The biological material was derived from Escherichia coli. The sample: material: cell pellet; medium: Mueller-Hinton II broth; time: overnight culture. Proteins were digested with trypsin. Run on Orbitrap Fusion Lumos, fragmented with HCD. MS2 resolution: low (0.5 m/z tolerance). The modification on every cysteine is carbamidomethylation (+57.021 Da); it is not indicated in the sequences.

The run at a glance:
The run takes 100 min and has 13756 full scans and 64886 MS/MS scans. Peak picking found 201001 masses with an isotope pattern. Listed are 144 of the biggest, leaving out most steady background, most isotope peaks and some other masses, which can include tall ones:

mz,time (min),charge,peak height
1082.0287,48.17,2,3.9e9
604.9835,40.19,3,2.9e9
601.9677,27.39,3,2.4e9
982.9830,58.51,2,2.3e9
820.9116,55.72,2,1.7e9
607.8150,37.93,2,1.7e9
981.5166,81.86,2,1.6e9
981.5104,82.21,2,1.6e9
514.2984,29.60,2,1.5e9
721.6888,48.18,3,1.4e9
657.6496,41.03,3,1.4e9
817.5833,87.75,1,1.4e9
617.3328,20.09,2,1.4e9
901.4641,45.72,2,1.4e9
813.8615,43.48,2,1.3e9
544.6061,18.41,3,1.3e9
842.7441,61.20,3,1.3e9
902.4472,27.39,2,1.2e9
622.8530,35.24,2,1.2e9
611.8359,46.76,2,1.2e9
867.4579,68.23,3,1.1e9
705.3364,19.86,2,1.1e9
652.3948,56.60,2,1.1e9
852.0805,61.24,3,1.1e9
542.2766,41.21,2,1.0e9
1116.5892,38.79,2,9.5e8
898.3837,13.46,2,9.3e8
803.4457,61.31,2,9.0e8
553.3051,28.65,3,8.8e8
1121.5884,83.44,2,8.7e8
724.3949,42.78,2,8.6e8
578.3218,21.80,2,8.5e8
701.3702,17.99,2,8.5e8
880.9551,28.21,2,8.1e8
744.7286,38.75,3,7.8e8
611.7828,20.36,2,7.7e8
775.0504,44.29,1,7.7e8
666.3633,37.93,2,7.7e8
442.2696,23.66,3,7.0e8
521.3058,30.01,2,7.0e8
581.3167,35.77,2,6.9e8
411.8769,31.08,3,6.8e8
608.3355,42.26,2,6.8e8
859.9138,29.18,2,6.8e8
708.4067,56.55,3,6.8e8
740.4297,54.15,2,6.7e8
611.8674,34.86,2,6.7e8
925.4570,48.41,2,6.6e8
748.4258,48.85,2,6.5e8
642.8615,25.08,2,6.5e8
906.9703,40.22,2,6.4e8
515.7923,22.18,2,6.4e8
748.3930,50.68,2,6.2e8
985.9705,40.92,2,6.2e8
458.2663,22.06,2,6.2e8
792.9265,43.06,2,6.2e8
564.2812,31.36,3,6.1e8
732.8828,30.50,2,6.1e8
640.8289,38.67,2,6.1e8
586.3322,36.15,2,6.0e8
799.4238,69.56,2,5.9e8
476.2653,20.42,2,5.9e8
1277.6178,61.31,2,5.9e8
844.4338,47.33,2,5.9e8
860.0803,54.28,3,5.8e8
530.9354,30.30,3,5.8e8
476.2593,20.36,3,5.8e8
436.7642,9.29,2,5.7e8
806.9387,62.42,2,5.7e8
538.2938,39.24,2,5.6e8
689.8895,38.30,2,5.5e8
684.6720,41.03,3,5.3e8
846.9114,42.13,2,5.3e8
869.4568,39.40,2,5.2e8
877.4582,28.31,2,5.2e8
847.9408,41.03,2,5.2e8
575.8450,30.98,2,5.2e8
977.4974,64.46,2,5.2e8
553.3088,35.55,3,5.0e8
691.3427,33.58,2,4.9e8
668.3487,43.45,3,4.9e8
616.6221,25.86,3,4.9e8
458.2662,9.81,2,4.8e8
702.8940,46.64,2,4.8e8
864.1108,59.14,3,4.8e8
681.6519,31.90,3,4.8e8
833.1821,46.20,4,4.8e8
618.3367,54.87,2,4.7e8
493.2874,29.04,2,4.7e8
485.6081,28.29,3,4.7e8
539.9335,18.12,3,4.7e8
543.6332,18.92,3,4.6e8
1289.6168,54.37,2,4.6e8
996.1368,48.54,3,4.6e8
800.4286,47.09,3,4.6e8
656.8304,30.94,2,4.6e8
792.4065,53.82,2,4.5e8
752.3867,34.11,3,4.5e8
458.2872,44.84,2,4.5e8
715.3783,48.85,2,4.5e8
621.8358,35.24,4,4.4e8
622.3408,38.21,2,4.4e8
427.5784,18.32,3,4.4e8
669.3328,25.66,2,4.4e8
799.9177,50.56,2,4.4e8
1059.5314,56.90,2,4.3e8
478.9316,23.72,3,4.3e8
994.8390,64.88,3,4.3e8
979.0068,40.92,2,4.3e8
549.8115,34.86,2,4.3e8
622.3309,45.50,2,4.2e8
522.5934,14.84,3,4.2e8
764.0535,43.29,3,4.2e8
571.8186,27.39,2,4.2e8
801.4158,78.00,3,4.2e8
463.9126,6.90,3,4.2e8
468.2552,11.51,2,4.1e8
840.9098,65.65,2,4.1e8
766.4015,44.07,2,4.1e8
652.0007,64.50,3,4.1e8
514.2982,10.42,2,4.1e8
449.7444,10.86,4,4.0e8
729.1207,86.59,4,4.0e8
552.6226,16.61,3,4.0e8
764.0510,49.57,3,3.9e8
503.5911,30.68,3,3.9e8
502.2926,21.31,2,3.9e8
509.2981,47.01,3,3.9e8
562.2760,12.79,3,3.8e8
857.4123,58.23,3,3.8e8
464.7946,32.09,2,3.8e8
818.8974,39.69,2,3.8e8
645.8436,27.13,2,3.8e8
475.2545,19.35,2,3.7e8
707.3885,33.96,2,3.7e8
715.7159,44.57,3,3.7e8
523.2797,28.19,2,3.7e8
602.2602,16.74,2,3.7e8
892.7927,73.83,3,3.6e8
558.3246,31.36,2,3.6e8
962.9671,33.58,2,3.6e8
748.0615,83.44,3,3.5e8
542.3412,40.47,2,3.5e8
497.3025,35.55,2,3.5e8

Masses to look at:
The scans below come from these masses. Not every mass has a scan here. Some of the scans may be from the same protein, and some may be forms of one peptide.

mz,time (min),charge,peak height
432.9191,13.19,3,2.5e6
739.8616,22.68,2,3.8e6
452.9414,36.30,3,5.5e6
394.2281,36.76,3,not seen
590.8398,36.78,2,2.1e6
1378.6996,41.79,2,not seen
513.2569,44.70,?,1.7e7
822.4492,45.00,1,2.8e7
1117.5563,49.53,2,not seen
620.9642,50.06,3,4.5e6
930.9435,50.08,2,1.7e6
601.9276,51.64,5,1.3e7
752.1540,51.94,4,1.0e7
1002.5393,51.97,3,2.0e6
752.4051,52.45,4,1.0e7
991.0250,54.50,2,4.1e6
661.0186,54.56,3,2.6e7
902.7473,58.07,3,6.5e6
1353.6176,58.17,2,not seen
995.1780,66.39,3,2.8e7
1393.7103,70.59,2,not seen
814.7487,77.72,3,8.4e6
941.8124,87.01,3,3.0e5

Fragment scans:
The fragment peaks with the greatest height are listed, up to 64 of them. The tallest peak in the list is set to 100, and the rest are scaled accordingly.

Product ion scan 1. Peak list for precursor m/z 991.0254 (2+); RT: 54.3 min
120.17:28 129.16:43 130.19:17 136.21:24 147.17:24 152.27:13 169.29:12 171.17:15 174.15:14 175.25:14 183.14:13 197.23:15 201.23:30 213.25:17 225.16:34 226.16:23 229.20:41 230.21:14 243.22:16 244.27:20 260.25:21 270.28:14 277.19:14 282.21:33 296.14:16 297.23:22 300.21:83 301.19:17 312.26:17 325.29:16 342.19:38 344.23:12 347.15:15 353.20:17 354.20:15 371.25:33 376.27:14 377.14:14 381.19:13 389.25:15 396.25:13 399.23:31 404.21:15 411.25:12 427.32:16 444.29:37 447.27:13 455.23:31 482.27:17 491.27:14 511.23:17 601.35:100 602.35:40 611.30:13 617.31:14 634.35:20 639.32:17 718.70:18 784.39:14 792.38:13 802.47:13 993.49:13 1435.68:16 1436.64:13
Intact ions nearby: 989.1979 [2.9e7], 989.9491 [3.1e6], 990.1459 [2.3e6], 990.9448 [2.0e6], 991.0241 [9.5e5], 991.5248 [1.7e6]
Identified fragments: 147.17 = y1 | 347.15 = y3 | 444.29 = y4 | 634.35 = y5 | 1435.68 = y13 | 718.70 = y13(2+) | 229.20 = b2 | 300.21 = b3 | 399.23 = b4 | 129.16 = y1-18 | 427.32 = y4-17 | 617.31 = y5-17 | 282.21 = b3-18 | 381.19 = b4-18 | 201.23 = a2 | 371.25 = a4 | 120.17 = F immonium | 136.21 = Y immonium | 1436.64 = y13 M+1
Leading candidate: EVAVFPAGVADKYW[Trp->Kynurenin]PTVK - 40%

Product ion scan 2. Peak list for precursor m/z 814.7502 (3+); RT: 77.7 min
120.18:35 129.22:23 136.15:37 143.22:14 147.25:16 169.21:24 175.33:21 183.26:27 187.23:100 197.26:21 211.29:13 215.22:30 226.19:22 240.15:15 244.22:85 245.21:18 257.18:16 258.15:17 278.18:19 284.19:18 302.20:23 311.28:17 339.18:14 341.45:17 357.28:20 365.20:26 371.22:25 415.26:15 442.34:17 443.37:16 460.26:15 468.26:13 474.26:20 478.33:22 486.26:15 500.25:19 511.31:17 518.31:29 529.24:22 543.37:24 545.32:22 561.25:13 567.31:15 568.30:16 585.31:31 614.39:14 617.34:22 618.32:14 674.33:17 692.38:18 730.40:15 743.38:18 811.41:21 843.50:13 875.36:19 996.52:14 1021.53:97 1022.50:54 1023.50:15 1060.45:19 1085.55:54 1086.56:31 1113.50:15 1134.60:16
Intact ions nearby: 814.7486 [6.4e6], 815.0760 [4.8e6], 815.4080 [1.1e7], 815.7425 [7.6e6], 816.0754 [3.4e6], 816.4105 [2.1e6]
Identified fragments: 226.19 = y3(2+) | 875.36 = y6 | 1085.55 = y8 | 543.37 = y8(2+) | 257.18 = b3 | 585.31 = b7 | 996.52 = b20(2+) | 1134.60 = b22(2+) | 240.15 = b3-17 | 339.18 = b4-17 | 567.31 = b7-18 | 568.30 = b7-17 | 811.41 = b9-18 | 478.33 = b11-18(2+) | 415.26 = a5 or b9(2+) | 120.18 = F immonium | 136.15 = Y immonium | 1086.56 = y8 M+1
Leading candidate: QGAVSAAPFGSASILPISW[Trp->Kynurenin]M[Oxidation]YIR - 35%

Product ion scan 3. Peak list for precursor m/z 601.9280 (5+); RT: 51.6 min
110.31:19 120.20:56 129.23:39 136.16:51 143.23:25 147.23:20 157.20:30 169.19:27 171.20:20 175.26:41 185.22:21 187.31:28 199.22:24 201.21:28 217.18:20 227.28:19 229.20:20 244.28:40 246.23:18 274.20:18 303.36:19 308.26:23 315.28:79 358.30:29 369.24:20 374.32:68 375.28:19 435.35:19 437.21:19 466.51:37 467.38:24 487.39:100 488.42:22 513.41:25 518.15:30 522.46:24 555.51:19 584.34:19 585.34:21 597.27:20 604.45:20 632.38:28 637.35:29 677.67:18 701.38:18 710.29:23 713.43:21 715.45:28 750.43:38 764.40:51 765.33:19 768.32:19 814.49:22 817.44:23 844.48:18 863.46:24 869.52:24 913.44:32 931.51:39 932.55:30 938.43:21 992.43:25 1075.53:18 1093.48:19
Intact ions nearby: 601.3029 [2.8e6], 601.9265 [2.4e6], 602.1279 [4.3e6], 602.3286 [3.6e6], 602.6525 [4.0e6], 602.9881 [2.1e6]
Identified fragments: 175.26 = y1 | 303.36 = y2 | 374.32 = y3 | 487.39 = y4 | 244.28 = y4(2+) | 715.45 = y6 | 358.30 = y6(2+) | 844.48 = y7 | 931.51 = y8 | 466.51 = y8(2+) | 171.20 = b2 | 308.26 = b3 | 437.21 = b4 | 597.27 = b5 | 710.29 = b6 | 938.43 = b8 | 604.45 = b10(2+) | 157.20 = y1-18 | 585.34 = y5-17 | 764.40 = b20(3+) or b13-18(2+) | 375.28 = y3 M+1 | 488.42 = y4 M+1
Leading candidate: VAHECILDIRPLKEETGISELDIAKR - 99%

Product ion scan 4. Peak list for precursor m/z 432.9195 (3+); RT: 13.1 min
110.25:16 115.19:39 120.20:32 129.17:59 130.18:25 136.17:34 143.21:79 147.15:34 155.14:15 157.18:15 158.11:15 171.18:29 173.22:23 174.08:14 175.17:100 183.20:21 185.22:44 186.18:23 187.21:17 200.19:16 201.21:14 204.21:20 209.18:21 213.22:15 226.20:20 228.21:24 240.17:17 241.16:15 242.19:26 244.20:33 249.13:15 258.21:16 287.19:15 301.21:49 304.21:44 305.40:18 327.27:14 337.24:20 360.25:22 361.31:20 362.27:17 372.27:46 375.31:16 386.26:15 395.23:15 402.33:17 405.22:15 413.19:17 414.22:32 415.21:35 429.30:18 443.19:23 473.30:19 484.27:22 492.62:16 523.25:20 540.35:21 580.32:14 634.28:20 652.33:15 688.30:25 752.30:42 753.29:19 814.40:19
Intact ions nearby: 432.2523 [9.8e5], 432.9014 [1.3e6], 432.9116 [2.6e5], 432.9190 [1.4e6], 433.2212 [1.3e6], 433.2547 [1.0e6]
Identified fragments: 147.15 = y1 | 244.20 = y2 | 372.27 = y3 | 443.19 = y4 | 580.32 = y5 | 814.40 = y7 | 143.21 = b2 | 200.19 = b3 | 242.19 = b6(2+) | 129.17 = y1-18 | 226.20 = y2-18 | 115.19 = a2 | 136.17 = Y immonium
Leading candidate: AAGLGIAYHAKPK - 99%

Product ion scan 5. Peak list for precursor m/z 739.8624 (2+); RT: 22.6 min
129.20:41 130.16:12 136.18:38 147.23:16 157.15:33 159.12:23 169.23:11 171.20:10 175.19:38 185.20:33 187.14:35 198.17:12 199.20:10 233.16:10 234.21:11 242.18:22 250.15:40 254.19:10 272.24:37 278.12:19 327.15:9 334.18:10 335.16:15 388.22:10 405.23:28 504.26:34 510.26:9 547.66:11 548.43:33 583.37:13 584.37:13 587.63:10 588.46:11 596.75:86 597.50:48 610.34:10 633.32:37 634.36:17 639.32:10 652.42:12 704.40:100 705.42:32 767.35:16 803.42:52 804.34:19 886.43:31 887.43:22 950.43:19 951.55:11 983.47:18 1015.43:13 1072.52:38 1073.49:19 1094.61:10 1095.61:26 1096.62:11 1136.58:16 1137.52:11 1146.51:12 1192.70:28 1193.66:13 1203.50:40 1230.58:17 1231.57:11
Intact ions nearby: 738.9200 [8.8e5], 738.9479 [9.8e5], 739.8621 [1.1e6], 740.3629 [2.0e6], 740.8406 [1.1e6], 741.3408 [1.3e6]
Identified fragments: 175.19 = y1 | 405.23 = y3 | 504.26 = y4 | 633.32 = y5 | 704.40 = y6 | 803.42 = y7 | 950.43 = y8 | 1136.58 = y10 | 185.20 = b2 | 242.18 = b3 | 388.22 = y3-17 | 157.15 = a2 or y1-18 | 634.36 = y5 M+1 | 705.42 = y6 M+1 | 804.34 = y7 M+1 | 951.55 = y8 M+1 | 1137.52 = y10 M+1
Leading candidate: LAGTGEM[Oxidation]VAEVTER - 99%

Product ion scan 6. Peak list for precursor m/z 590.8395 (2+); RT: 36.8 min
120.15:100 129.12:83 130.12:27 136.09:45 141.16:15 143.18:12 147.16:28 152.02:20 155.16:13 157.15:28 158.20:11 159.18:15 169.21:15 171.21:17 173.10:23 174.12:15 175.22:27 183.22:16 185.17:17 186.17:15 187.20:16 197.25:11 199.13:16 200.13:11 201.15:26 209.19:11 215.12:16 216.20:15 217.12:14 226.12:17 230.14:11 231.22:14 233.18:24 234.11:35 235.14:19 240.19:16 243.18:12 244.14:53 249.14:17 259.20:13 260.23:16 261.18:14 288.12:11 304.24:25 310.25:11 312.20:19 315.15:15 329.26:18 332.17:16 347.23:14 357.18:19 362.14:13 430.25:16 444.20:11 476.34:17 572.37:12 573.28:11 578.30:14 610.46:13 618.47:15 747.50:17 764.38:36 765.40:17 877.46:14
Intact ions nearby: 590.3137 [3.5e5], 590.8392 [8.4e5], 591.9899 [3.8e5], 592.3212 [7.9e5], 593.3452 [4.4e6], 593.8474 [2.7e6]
Identified fragments: 147.16 = y1 | 260.23 = y2 | 578.30 = y4 | 764.38 = y6 | 877.46 = y7 | 157.15 = b2 | 304.24 = b3 | 243.18 = y2-17 | 129.12 = a2 | 120.15 = F immonium | 765.40 = y6 M+1
Leading candidate: GVFIADKW[Trp->Kynurenin]LK - 70%

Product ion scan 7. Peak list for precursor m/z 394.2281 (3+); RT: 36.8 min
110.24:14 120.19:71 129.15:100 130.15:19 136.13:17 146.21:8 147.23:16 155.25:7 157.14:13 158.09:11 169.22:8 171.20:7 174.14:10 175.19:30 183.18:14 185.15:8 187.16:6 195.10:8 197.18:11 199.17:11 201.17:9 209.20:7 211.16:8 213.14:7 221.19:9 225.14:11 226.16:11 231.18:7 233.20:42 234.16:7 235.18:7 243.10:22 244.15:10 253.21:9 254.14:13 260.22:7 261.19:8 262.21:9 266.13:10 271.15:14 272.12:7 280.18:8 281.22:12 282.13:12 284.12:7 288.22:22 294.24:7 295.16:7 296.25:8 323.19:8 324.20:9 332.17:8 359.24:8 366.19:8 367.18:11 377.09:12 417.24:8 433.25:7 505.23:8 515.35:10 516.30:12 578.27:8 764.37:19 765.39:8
Identified fragments: 147.23 = y1 | 260.22 = y2 | 578.27 = y4 | 764.37 = y6 | 157.14 = b2 | 417.24 = b4 | 366.19 = b7(2+) | 433.25 = y3-17 | 129.15 = a2 or y1-18 | 120.19 = F immonium | 765.39 = y6 M+1
Leading candidate: GVFIADKW[Trp->Kynurenin]LK - 80%

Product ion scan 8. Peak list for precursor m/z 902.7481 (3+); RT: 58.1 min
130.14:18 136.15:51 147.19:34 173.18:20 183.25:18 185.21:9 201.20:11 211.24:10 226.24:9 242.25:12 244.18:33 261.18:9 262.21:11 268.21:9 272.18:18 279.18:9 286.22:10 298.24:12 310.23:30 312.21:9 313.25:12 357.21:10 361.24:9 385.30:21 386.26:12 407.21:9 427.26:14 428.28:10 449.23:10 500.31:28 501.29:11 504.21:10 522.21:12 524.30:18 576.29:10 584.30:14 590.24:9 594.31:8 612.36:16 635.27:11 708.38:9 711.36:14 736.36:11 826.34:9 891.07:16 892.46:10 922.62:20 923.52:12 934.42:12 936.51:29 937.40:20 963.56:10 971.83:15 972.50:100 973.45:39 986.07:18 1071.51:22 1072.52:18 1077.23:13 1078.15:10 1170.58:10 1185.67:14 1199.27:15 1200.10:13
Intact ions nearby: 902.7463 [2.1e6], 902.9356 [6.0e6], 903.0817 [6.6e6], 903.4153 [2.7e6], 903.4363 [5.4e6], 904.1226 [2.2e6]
Identified fragments: 147.19 = y1 | 310.23 = y2 | 736.36 = y6 | 972.50 = y16(2+) | 385.30 = b3 | 500.31 = b4 | 934.42 = b8 | 936.51 = b15(2+) | 986.07 = b16(2+) | 1199.27 = b20(2+) | 130.14 = y1-17 | 242.25 = a2 | 357.21 = a3 | 136.15 = Y immonium | 501.29 = b4 M+1
Leading candidate: RLDDVYGDRNLFCSCVPISEYQ - 90%

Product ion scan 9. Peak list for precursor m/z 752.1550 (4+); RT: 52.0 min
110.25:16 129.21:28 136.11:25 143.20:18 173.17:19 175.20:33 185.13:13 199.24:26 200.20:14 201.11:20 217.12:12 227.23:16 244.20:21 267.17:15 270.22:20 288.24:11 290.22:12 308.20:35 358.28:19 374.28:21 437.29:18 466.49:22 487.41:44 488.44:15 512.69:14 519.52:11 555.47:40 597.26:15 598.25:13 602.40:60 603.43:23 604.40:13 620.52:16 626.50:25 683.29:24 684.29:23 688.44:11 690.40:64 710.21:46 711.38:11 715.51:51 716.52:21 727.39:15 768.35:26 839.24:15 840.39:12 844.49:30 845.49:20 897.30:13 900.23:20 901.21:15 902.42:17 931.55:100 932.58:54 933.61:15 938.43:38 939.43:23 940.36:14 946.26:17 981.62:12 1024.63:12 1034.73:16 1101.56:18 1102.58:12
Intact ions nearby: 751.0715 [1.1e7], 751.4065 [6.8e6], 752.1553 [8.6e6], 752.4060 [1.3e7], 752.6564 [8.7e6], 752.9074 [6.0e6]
The same neutral mass as scan 3, at another charge and at about the same time. Recurring here: that scan's y3, y4, y4(2+), y6, y6(2+), y7, y8 and y8(2+).
Identified fragments: 175.20 = y1 | 374.28 = y3 | 487.41 = y4 | 244.20 = y4(2+) | 602.40 = y5 | 715.51 = y6 | 358.28 = y6(2+) | 844.49 = y7 | 931.55 = y8 | 466.49 = y8(2+) | 1101.56 = y10 | 1034.73 = y18(2+) | 690.40 = y18(3+) | 308.20 = b3 | 437.29 = b4 | 597.26 = b5 | 710.21 = b6 | 938.43 = b8 | 902.42 = b15(2+) | 981.62 = b17(2+) | 290.22 = b3-18 | 900.23 = y16(2+) or y23(3+) | 110.25 = H immonium | 488.44 = y4 M+1 | 603.43 = y5 M+1 | 711.38 = b6 M+1 | 716.52 = y6 M+1 | 845.49 = y7 M+1 | 932.58 = y8 M+1 | 939.43 = b8 M+1 | 1102.58 = y10 M+1
Leading candidate: VAHECILDIRPLKEETGISELDIAKR - 99%

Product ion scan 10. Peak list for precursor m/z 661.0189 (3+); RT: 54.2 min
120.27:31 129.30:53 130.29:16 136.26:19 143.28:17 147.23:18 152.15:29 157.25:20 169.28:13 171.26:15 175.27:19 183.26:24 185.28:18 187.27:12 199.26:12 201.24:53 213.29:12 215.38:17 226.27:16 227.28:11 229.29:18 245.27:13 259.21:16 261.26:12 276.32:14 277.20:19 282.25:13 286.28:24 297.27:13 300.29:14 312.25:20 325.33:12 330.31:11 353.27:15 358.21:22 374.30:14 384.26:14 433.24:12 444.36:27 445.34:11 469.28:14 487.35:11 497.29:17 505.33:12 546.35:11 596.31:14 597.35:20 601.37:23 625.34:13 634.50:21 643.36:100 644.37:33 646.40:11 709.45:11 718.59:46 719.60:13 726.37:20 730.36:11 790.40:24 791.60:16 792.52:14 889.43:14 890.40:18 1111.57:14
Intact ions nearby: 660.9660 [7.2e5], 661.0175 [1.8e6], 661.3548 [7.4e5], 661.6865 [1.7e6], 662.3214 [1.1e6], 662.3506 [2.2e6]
Identified fragments: 147.23 = y1 | 444.36 = y4 | 634.50 = y5 | 718.59 = y13(2+) | 300.29 = b3 | 546.35 = b5 | 643.36 = b6 | 129.30 = y1-18 | 330.31 = y3-17 | 282.25 = b3-18 | 201.24 = a2 | 229.29 = b2 or y2-17 | 120.27 = F immonium | 136.26 = Y immonium | 445.34 = y4 M+1 | 644.37 = b6 M+1
Leading candidate: EVAVFPAGVADKYW[Trp->Kynurenin]PTVK - 85%

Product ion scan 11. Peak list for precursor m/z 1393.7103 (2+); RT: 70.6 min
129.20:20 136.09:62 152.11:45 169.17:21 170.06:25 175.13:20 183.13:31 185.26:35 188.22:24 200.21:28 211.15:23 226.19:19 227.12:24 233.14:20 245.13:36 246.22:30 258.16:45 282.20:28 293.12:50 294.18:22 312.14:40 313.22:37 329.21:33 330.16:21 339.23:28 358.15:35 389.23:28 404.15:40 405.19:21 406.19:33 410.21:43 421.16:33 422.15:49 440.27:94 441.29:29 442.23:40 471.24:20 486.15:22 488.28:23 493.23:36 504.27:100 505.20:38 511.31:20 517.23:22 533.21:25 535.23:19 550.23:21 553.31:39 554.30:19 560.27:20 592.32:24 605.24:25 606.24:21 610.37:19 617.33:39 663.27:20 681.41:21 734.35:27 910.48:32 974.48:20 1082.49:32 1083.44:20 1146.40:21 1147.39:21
Identified fragments: 504.27 = y4 | 617.33 = y5 | 974.48 = y9 | 1146.40 = y11 | 185.26 = b2 | 442.23 = b4 | 605.24 = b5 | 734.35 = b6 | 389.23 = y3-18 | 136.09 = Y immonium | 505.20 = y4 M+1
Leading candidate: LAQEYEIPLAQTVAIGDGANDLPM[Oxidation]IK - 90%

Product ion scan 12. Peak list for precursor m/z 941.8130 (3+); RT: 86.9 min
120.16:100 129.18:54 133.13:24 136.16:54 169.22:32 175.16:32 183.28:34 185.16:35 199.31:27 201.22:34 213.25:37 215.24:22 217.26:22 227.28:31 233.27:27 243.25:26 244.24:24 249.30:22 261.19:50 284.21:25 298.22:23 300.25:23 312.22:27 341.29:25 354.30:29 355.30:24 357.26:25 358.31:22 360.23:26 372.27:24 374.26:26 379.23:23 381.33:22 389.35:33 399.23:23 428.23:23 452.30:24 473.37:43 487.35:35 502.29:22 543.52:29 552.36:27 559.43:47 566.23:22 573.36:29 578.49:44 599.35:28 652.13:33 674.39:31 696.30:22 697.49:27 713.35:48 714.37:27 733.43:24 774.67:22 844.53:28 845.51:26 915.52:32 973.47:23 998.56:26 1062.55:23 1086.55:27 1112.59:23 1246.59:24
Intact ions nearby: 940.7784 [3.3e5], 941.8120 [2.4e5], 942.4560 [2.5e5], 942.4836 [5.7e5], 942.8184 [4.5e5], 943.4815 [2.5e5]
Identified fragments: 261.19 = y2 | 389.35 = y3 | 502.29 = y4 | 559.43 = y5 | 674.39 = y6 | 844.53 = y8 | 915.52 = y9 | 1062.55 = y10 | 360.23 = b3 | 599.35 = b6 | 713.35 = b7 | 973.47 = b9 | 1086.55 = b10 | 1246.59 = b11 | 697.49 = b12(2+) | 129.18 = y1-18 | 372.27 = y3-17 | 998.56 = y18-18(2+) | 696.30 = b7-17 | 217.26 = a2 | 120.16 = F immonium | 136.16 = Y immonium | 714.37 = b7 M+1
Leading candidate: FPDPAANPYLCFAALLM[Oxidation]AGLDGIKNK - 98%

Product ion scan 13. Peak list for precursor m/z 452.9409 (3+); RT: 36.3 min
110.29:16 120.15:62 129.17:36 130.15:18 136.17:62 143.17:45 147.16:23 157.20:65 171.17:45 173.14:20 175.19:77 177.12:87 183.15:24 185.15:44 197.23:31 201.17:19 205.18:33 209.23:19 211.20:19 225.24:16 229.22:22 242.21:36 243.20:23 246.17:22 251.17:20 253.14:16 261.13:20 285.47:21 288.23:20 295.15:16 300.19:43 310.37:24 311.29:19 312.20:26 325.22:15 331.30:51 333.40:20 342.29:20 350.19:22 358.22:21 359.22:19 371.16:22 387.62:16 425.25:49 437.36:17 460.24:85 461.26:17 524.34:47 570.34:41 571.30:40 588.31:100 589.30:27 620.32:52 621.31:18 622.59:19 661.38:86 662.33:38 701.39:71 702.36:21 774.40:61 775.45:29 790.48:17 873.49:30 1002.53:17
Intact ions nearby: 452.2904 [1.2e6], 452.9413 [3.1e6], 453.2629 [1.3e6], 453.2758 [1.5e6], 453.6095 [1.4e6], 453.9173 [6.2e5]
Identified fragments: 175.19 = y1 | 312.20 = y2 | 425.25 = y3 | 524.34 = y4 | 661.38 = y5 | 331.30 = y5(2+) | 774.40 = y6 | 387.62 = y6(2+) | 873.49 = y7 | 437.36 = y7(2+) | 1002.53 = y8 | 622.59 = y11(2+) | 185.15 = b2 | 242.21 = b3 | 295.15 = y2-17 | 157.20 = a2 or y1-18 | 662.33 = y5 M+1 | 775.45 = y6 M+1
Leading candidate: LAGLEVIHVIHR - 99%

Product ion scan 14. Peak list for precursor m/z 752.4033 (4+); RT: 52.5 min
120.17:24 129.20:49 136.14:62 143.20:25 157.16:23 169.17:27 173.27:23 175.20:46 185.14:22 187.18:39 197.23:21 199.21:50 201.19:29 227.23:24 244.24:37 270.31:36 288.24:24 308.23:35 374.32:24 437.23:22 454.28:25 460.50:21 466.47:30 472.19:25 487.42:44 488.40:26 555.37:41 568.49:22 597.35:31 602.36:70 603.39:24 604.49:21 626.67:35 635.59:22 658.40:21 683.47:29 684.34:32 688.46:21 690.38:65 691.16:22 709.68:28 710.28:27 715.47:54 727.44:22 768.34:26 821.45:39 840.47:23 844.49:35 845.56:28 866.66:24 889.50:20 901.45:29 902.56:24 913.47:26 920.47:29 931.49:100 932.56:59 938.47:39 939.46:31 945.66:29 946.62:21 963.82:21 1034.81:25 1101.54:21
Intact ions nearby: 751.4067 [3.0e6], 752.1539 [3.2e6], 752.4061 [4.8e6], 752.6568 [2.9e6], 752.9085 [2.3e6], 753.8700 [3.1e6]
Identified fragments: 175.20 = y1 | 374.32 = y3 | 487.42 = y4 | 244.24 = y4(2+) | 602.36 = y5 | 715.47 = y6 | 844.49 = y7 | 931.49 = y8 | 466.47 = y8(2+) | 1101.54 = y10 | 1034.81 = y18(2+) | 690.38 = y18(3+) | 308.23 = b3 | 437.23 = b4 | 597.35 = b5 | 710.28 = b6 | 938.47 = b8 | 709.68 = b12(2+) | 157.16 = y1-18 | 920.47 = b8-18 | 603.39 = y5 M+1 | 932.56 = y8 M+1
Leading candidate: VAHECILDIRPLKEETGISELDIAKR with an M+1 precursor - 60%; or VAHECILDIR[Deamidated]PLKEETGISELDIAKR - 25%
Either deamidation, or the instrument picked a heavier isotope.

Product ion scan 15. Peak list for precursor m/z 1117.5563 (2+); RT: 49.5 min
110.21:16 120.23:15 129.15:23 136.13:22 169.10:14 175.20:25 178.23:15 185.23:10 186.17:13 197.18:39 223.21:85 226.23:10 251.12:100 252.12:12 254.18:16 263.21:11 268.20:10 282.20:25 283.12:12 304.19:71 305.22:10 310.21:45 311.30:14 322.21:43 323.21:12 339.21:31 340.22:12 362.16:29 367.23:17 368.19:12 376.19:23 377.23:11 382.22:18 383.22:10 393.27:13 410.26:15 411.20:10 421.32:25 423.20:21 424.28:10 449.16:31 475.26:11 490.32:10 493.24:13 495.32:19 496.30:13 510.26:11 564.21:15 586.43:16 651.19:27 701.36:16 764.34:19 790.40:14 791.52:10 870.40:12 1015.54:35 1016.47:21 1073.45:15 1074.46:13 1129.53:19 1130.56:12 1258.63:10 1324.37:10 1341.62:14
Identified fragments: 175.20 = y1 | 586.43 = y5 | 790.40 = y7 | 1015.54 = y9 | 1129.53 = y10 | 1258.63 = y11 | 251.12 = b2 | 322.21 = b3 | 421.32 = b4 | 304.19 = b3-18 | 490.32 = b5-18 | 223.21 = a2 | 393.27 = a4 | 120.23 = F immonium | 1016.47 = y9 M+1 | 1130.56 = y10 M+1
Leading candidate: HLAVSSFSM[Oxidation]ENPQGFGLLQR - 90%

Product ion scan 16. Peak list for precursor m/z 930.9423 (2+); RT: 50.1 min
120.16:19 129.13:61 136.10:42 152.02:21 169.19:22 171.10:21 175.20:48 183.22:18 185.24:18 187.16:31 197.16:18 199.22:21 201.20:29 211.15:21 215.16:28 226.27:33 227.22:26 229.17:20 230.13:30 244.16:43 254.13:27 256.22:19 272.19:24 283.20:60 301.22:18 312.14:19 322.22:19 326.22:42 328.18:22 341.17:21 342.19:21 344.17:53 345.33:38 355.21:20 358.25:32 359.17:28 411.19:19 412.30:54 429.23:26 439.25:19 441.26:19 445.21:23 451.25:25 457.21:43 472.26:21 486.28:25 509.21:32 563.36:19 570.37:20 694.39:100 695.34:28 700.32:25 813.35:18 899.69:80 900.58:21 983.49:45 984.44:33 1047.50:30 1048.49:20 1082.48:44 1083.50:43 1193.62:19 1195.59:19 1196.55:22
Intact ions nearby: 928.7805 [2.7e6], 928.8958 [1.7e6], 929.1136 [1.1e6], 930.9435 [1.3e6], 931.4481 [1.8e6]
Identified fragments: 175.20 = y1 | 322.22 = y2 | 700.32 = y6 | 813.35 = y7 | 1047.50 = y9 | 244.16 = b2 | 358.25 = b3 | 226.27 = b2-18 | 341.17 = b3-17 | 445.21 = a4 | 120.16 = F immonium | 136.10 = Y immonium
Leading candidate: DKNDEIVSM[Oxidation]LGASYFR - 99%

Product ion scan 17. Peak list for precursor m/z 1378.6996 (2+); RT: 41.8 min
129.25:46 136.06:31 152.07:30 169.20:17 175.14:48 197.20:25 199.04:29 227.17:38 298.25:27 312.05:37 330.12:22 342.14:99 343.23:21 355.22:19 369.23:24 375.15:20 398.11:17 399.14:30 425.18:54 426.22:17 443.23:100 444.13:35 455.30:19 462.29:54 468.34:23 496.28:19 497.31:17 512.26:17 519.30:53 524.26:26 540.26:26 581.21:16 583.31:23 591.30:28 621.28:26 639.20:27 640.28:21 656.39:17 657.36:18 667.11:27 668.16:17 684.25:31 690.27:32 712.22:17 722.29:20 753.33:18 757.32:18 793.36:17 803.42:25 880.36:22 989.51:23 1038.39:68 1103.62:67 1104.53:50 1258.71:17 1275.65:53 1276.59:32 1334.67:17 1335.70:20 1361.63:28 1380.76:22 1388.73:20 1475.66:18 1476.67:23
Identified fragments: 175.14 = y1 | 375.15 = y3 | 462.29 = y4 | 591.30 = y5 | 690.27 = y6 | 803.42 = y7 | 989.51 = y9 | 1103.62 = y10 | 1275.65 = y12 | 1388.73 = y13 | 1475.66 = y14 | 468.34 = b4 | 583.31 = b5 | 684.25 = b6 | 880.36 = b8 | 656.39 = a6 | 753.33 = a7 | 1104.53 = y10 M+1 | 1276.59 = y12 M+1
Leading candidate: KLPEDTPVTAQTSIGDNGEIVESTVR - 99%

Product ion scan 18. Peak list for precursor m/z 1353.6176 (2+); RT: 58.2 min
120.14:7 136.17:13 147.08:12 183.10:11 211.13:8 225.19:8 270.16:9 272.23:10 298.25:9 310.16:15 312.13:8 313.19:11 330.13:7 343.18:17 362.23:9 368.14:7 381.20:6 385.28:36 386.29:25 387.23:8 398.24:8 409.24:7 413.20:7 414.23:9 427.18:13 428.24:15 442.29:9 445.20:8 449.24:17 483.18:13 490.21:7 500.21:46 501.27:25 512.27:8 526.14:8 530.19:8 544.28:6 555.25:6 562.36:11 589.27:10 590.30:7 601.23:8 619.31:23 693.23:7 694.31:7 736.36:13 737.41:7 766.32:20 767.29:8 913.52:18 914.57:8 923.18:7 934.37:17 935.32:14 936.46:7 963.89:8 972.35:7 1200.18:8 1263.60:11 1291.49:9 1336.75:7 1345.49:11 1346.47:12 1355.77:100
Same neutral mass as scan 8, at another charge and at about the same time. Shared peaks include that scan's b3, b4, b8, y1, y2 and y6.
Identified fragments: 147.08 = y1 | 310.16 = y2 | 526.14 = y4 | 736.36 = y6 | 270.16 = b2 | 385.28 = b3 | 500.21 = b4 | 934.37 = b8 | 963.89 = y16-18(2+) | 368.14 = b3-17 | 483.18 = b4-17 | 120.14 = F immonium | 136.17 = Y immonium | 737.41 = y6 M+1
Leading candidate: RLDDVYGDRNLFCSCVPISEYQ - 90%

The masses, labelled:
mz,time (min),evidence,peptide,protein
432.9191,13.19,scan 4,AAGLGIAYHAKPK,serB
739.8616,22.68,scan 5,LAGTGEM[Oxidation]VAEVTER,serB
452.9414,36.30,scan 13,LAGLEVIHVIHR,GIY-YIG domain-containing protein (A0A9Q7EI50)
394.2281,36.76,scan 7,GVFIADKW[Trp->Kynurenin]LK (uncertain),"GIY-YIG domain-containing protein (A0A9Q7EI50), if the peptide is right"
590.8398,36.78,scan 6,GVFIADKW[Trp->Kynurenin]LK (uncertain),"GIY-YIG domain-containing protein (A0A9Q7EI50), if the peptide is right"
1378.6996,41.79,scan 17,KLPEDTPVTAQTSIGDNGEIVESTVR,mdoG
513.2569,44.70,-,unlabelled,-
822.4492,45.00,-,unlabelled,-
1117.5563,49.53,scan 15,HLAVSSFSM[Oxidation]ENPQGFGLLQR,mdoG
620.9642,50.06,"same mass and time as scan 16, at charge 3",DKNDEIVSM[Oxidation]LGASYFR,mdoG
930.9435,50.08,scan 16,DKNDEIVSM[Oxidation]LGASYFR,mdoG
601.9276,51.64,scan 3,VAHECILDIRPLKEETGISELDIAKR,gcvP
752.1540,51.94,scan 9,VAHECILDIRPLKEETGISELDIAKR,gcvP
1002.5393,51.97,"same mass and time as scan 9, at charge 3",VAHECILDIRPLKEETGISELDIAKR,gcvP
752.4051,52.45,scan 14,VAHECILDIRPLKEETGISELDIAKR with an M+1 precursor (uncertain),gcvP
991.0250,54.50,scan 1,EVAVFPAGVADKYW[Trp->Kynurenin]PTVK (only a guess),"gcvP, if the peptide is right"
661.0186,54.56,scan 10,EVAVFPAGVADKYW[Trp->Kynurenin]PTVK,gcvP
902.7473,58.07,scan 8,RLDDVYGDRNLFCSCVPISEYQ,gcvP
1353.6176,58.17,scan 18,RLDDVYGDRNLFCSCVPISEYQ,gcvP
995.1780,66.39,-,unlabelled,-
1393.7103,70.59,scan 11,LAQEYEIPLAQTVAIGDGANDLPM[Oxidation]IK,serB
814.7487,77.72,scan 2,QGAVSAAPFGSASILPISW[Trp->Kynurenin]M[Oxidation]YIR (only a guess),"gcvP, if the peptide is right"
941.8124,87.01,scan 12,FPDPAANPYLCFAALLM[Oxidation]AGLDGIKNK,glnA

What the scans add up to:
- Scans 3, 8, 9, 10, 14 and 18: 3 peptides of Glycine dehydrogenase (decarboxylating) (gcvP, Q8XD33). These scans cover residues 811-836 and 918-957 of its 957 residues. Scans 1 and 2 may belong here too.
- Scans 4, 5 and 11: 3 peptides of Phosphoserine phosphatase (serB, P0AGB1). These scans cover residues 133-146 and 256-294 of its 322 residues.
- Scans 15, 16 and 17: 3 peptides of Glucans biosynthesis protein G (mdoG, P67556). These scans cover residues 143-158, 296-315 and 438-463 of its 511 residues.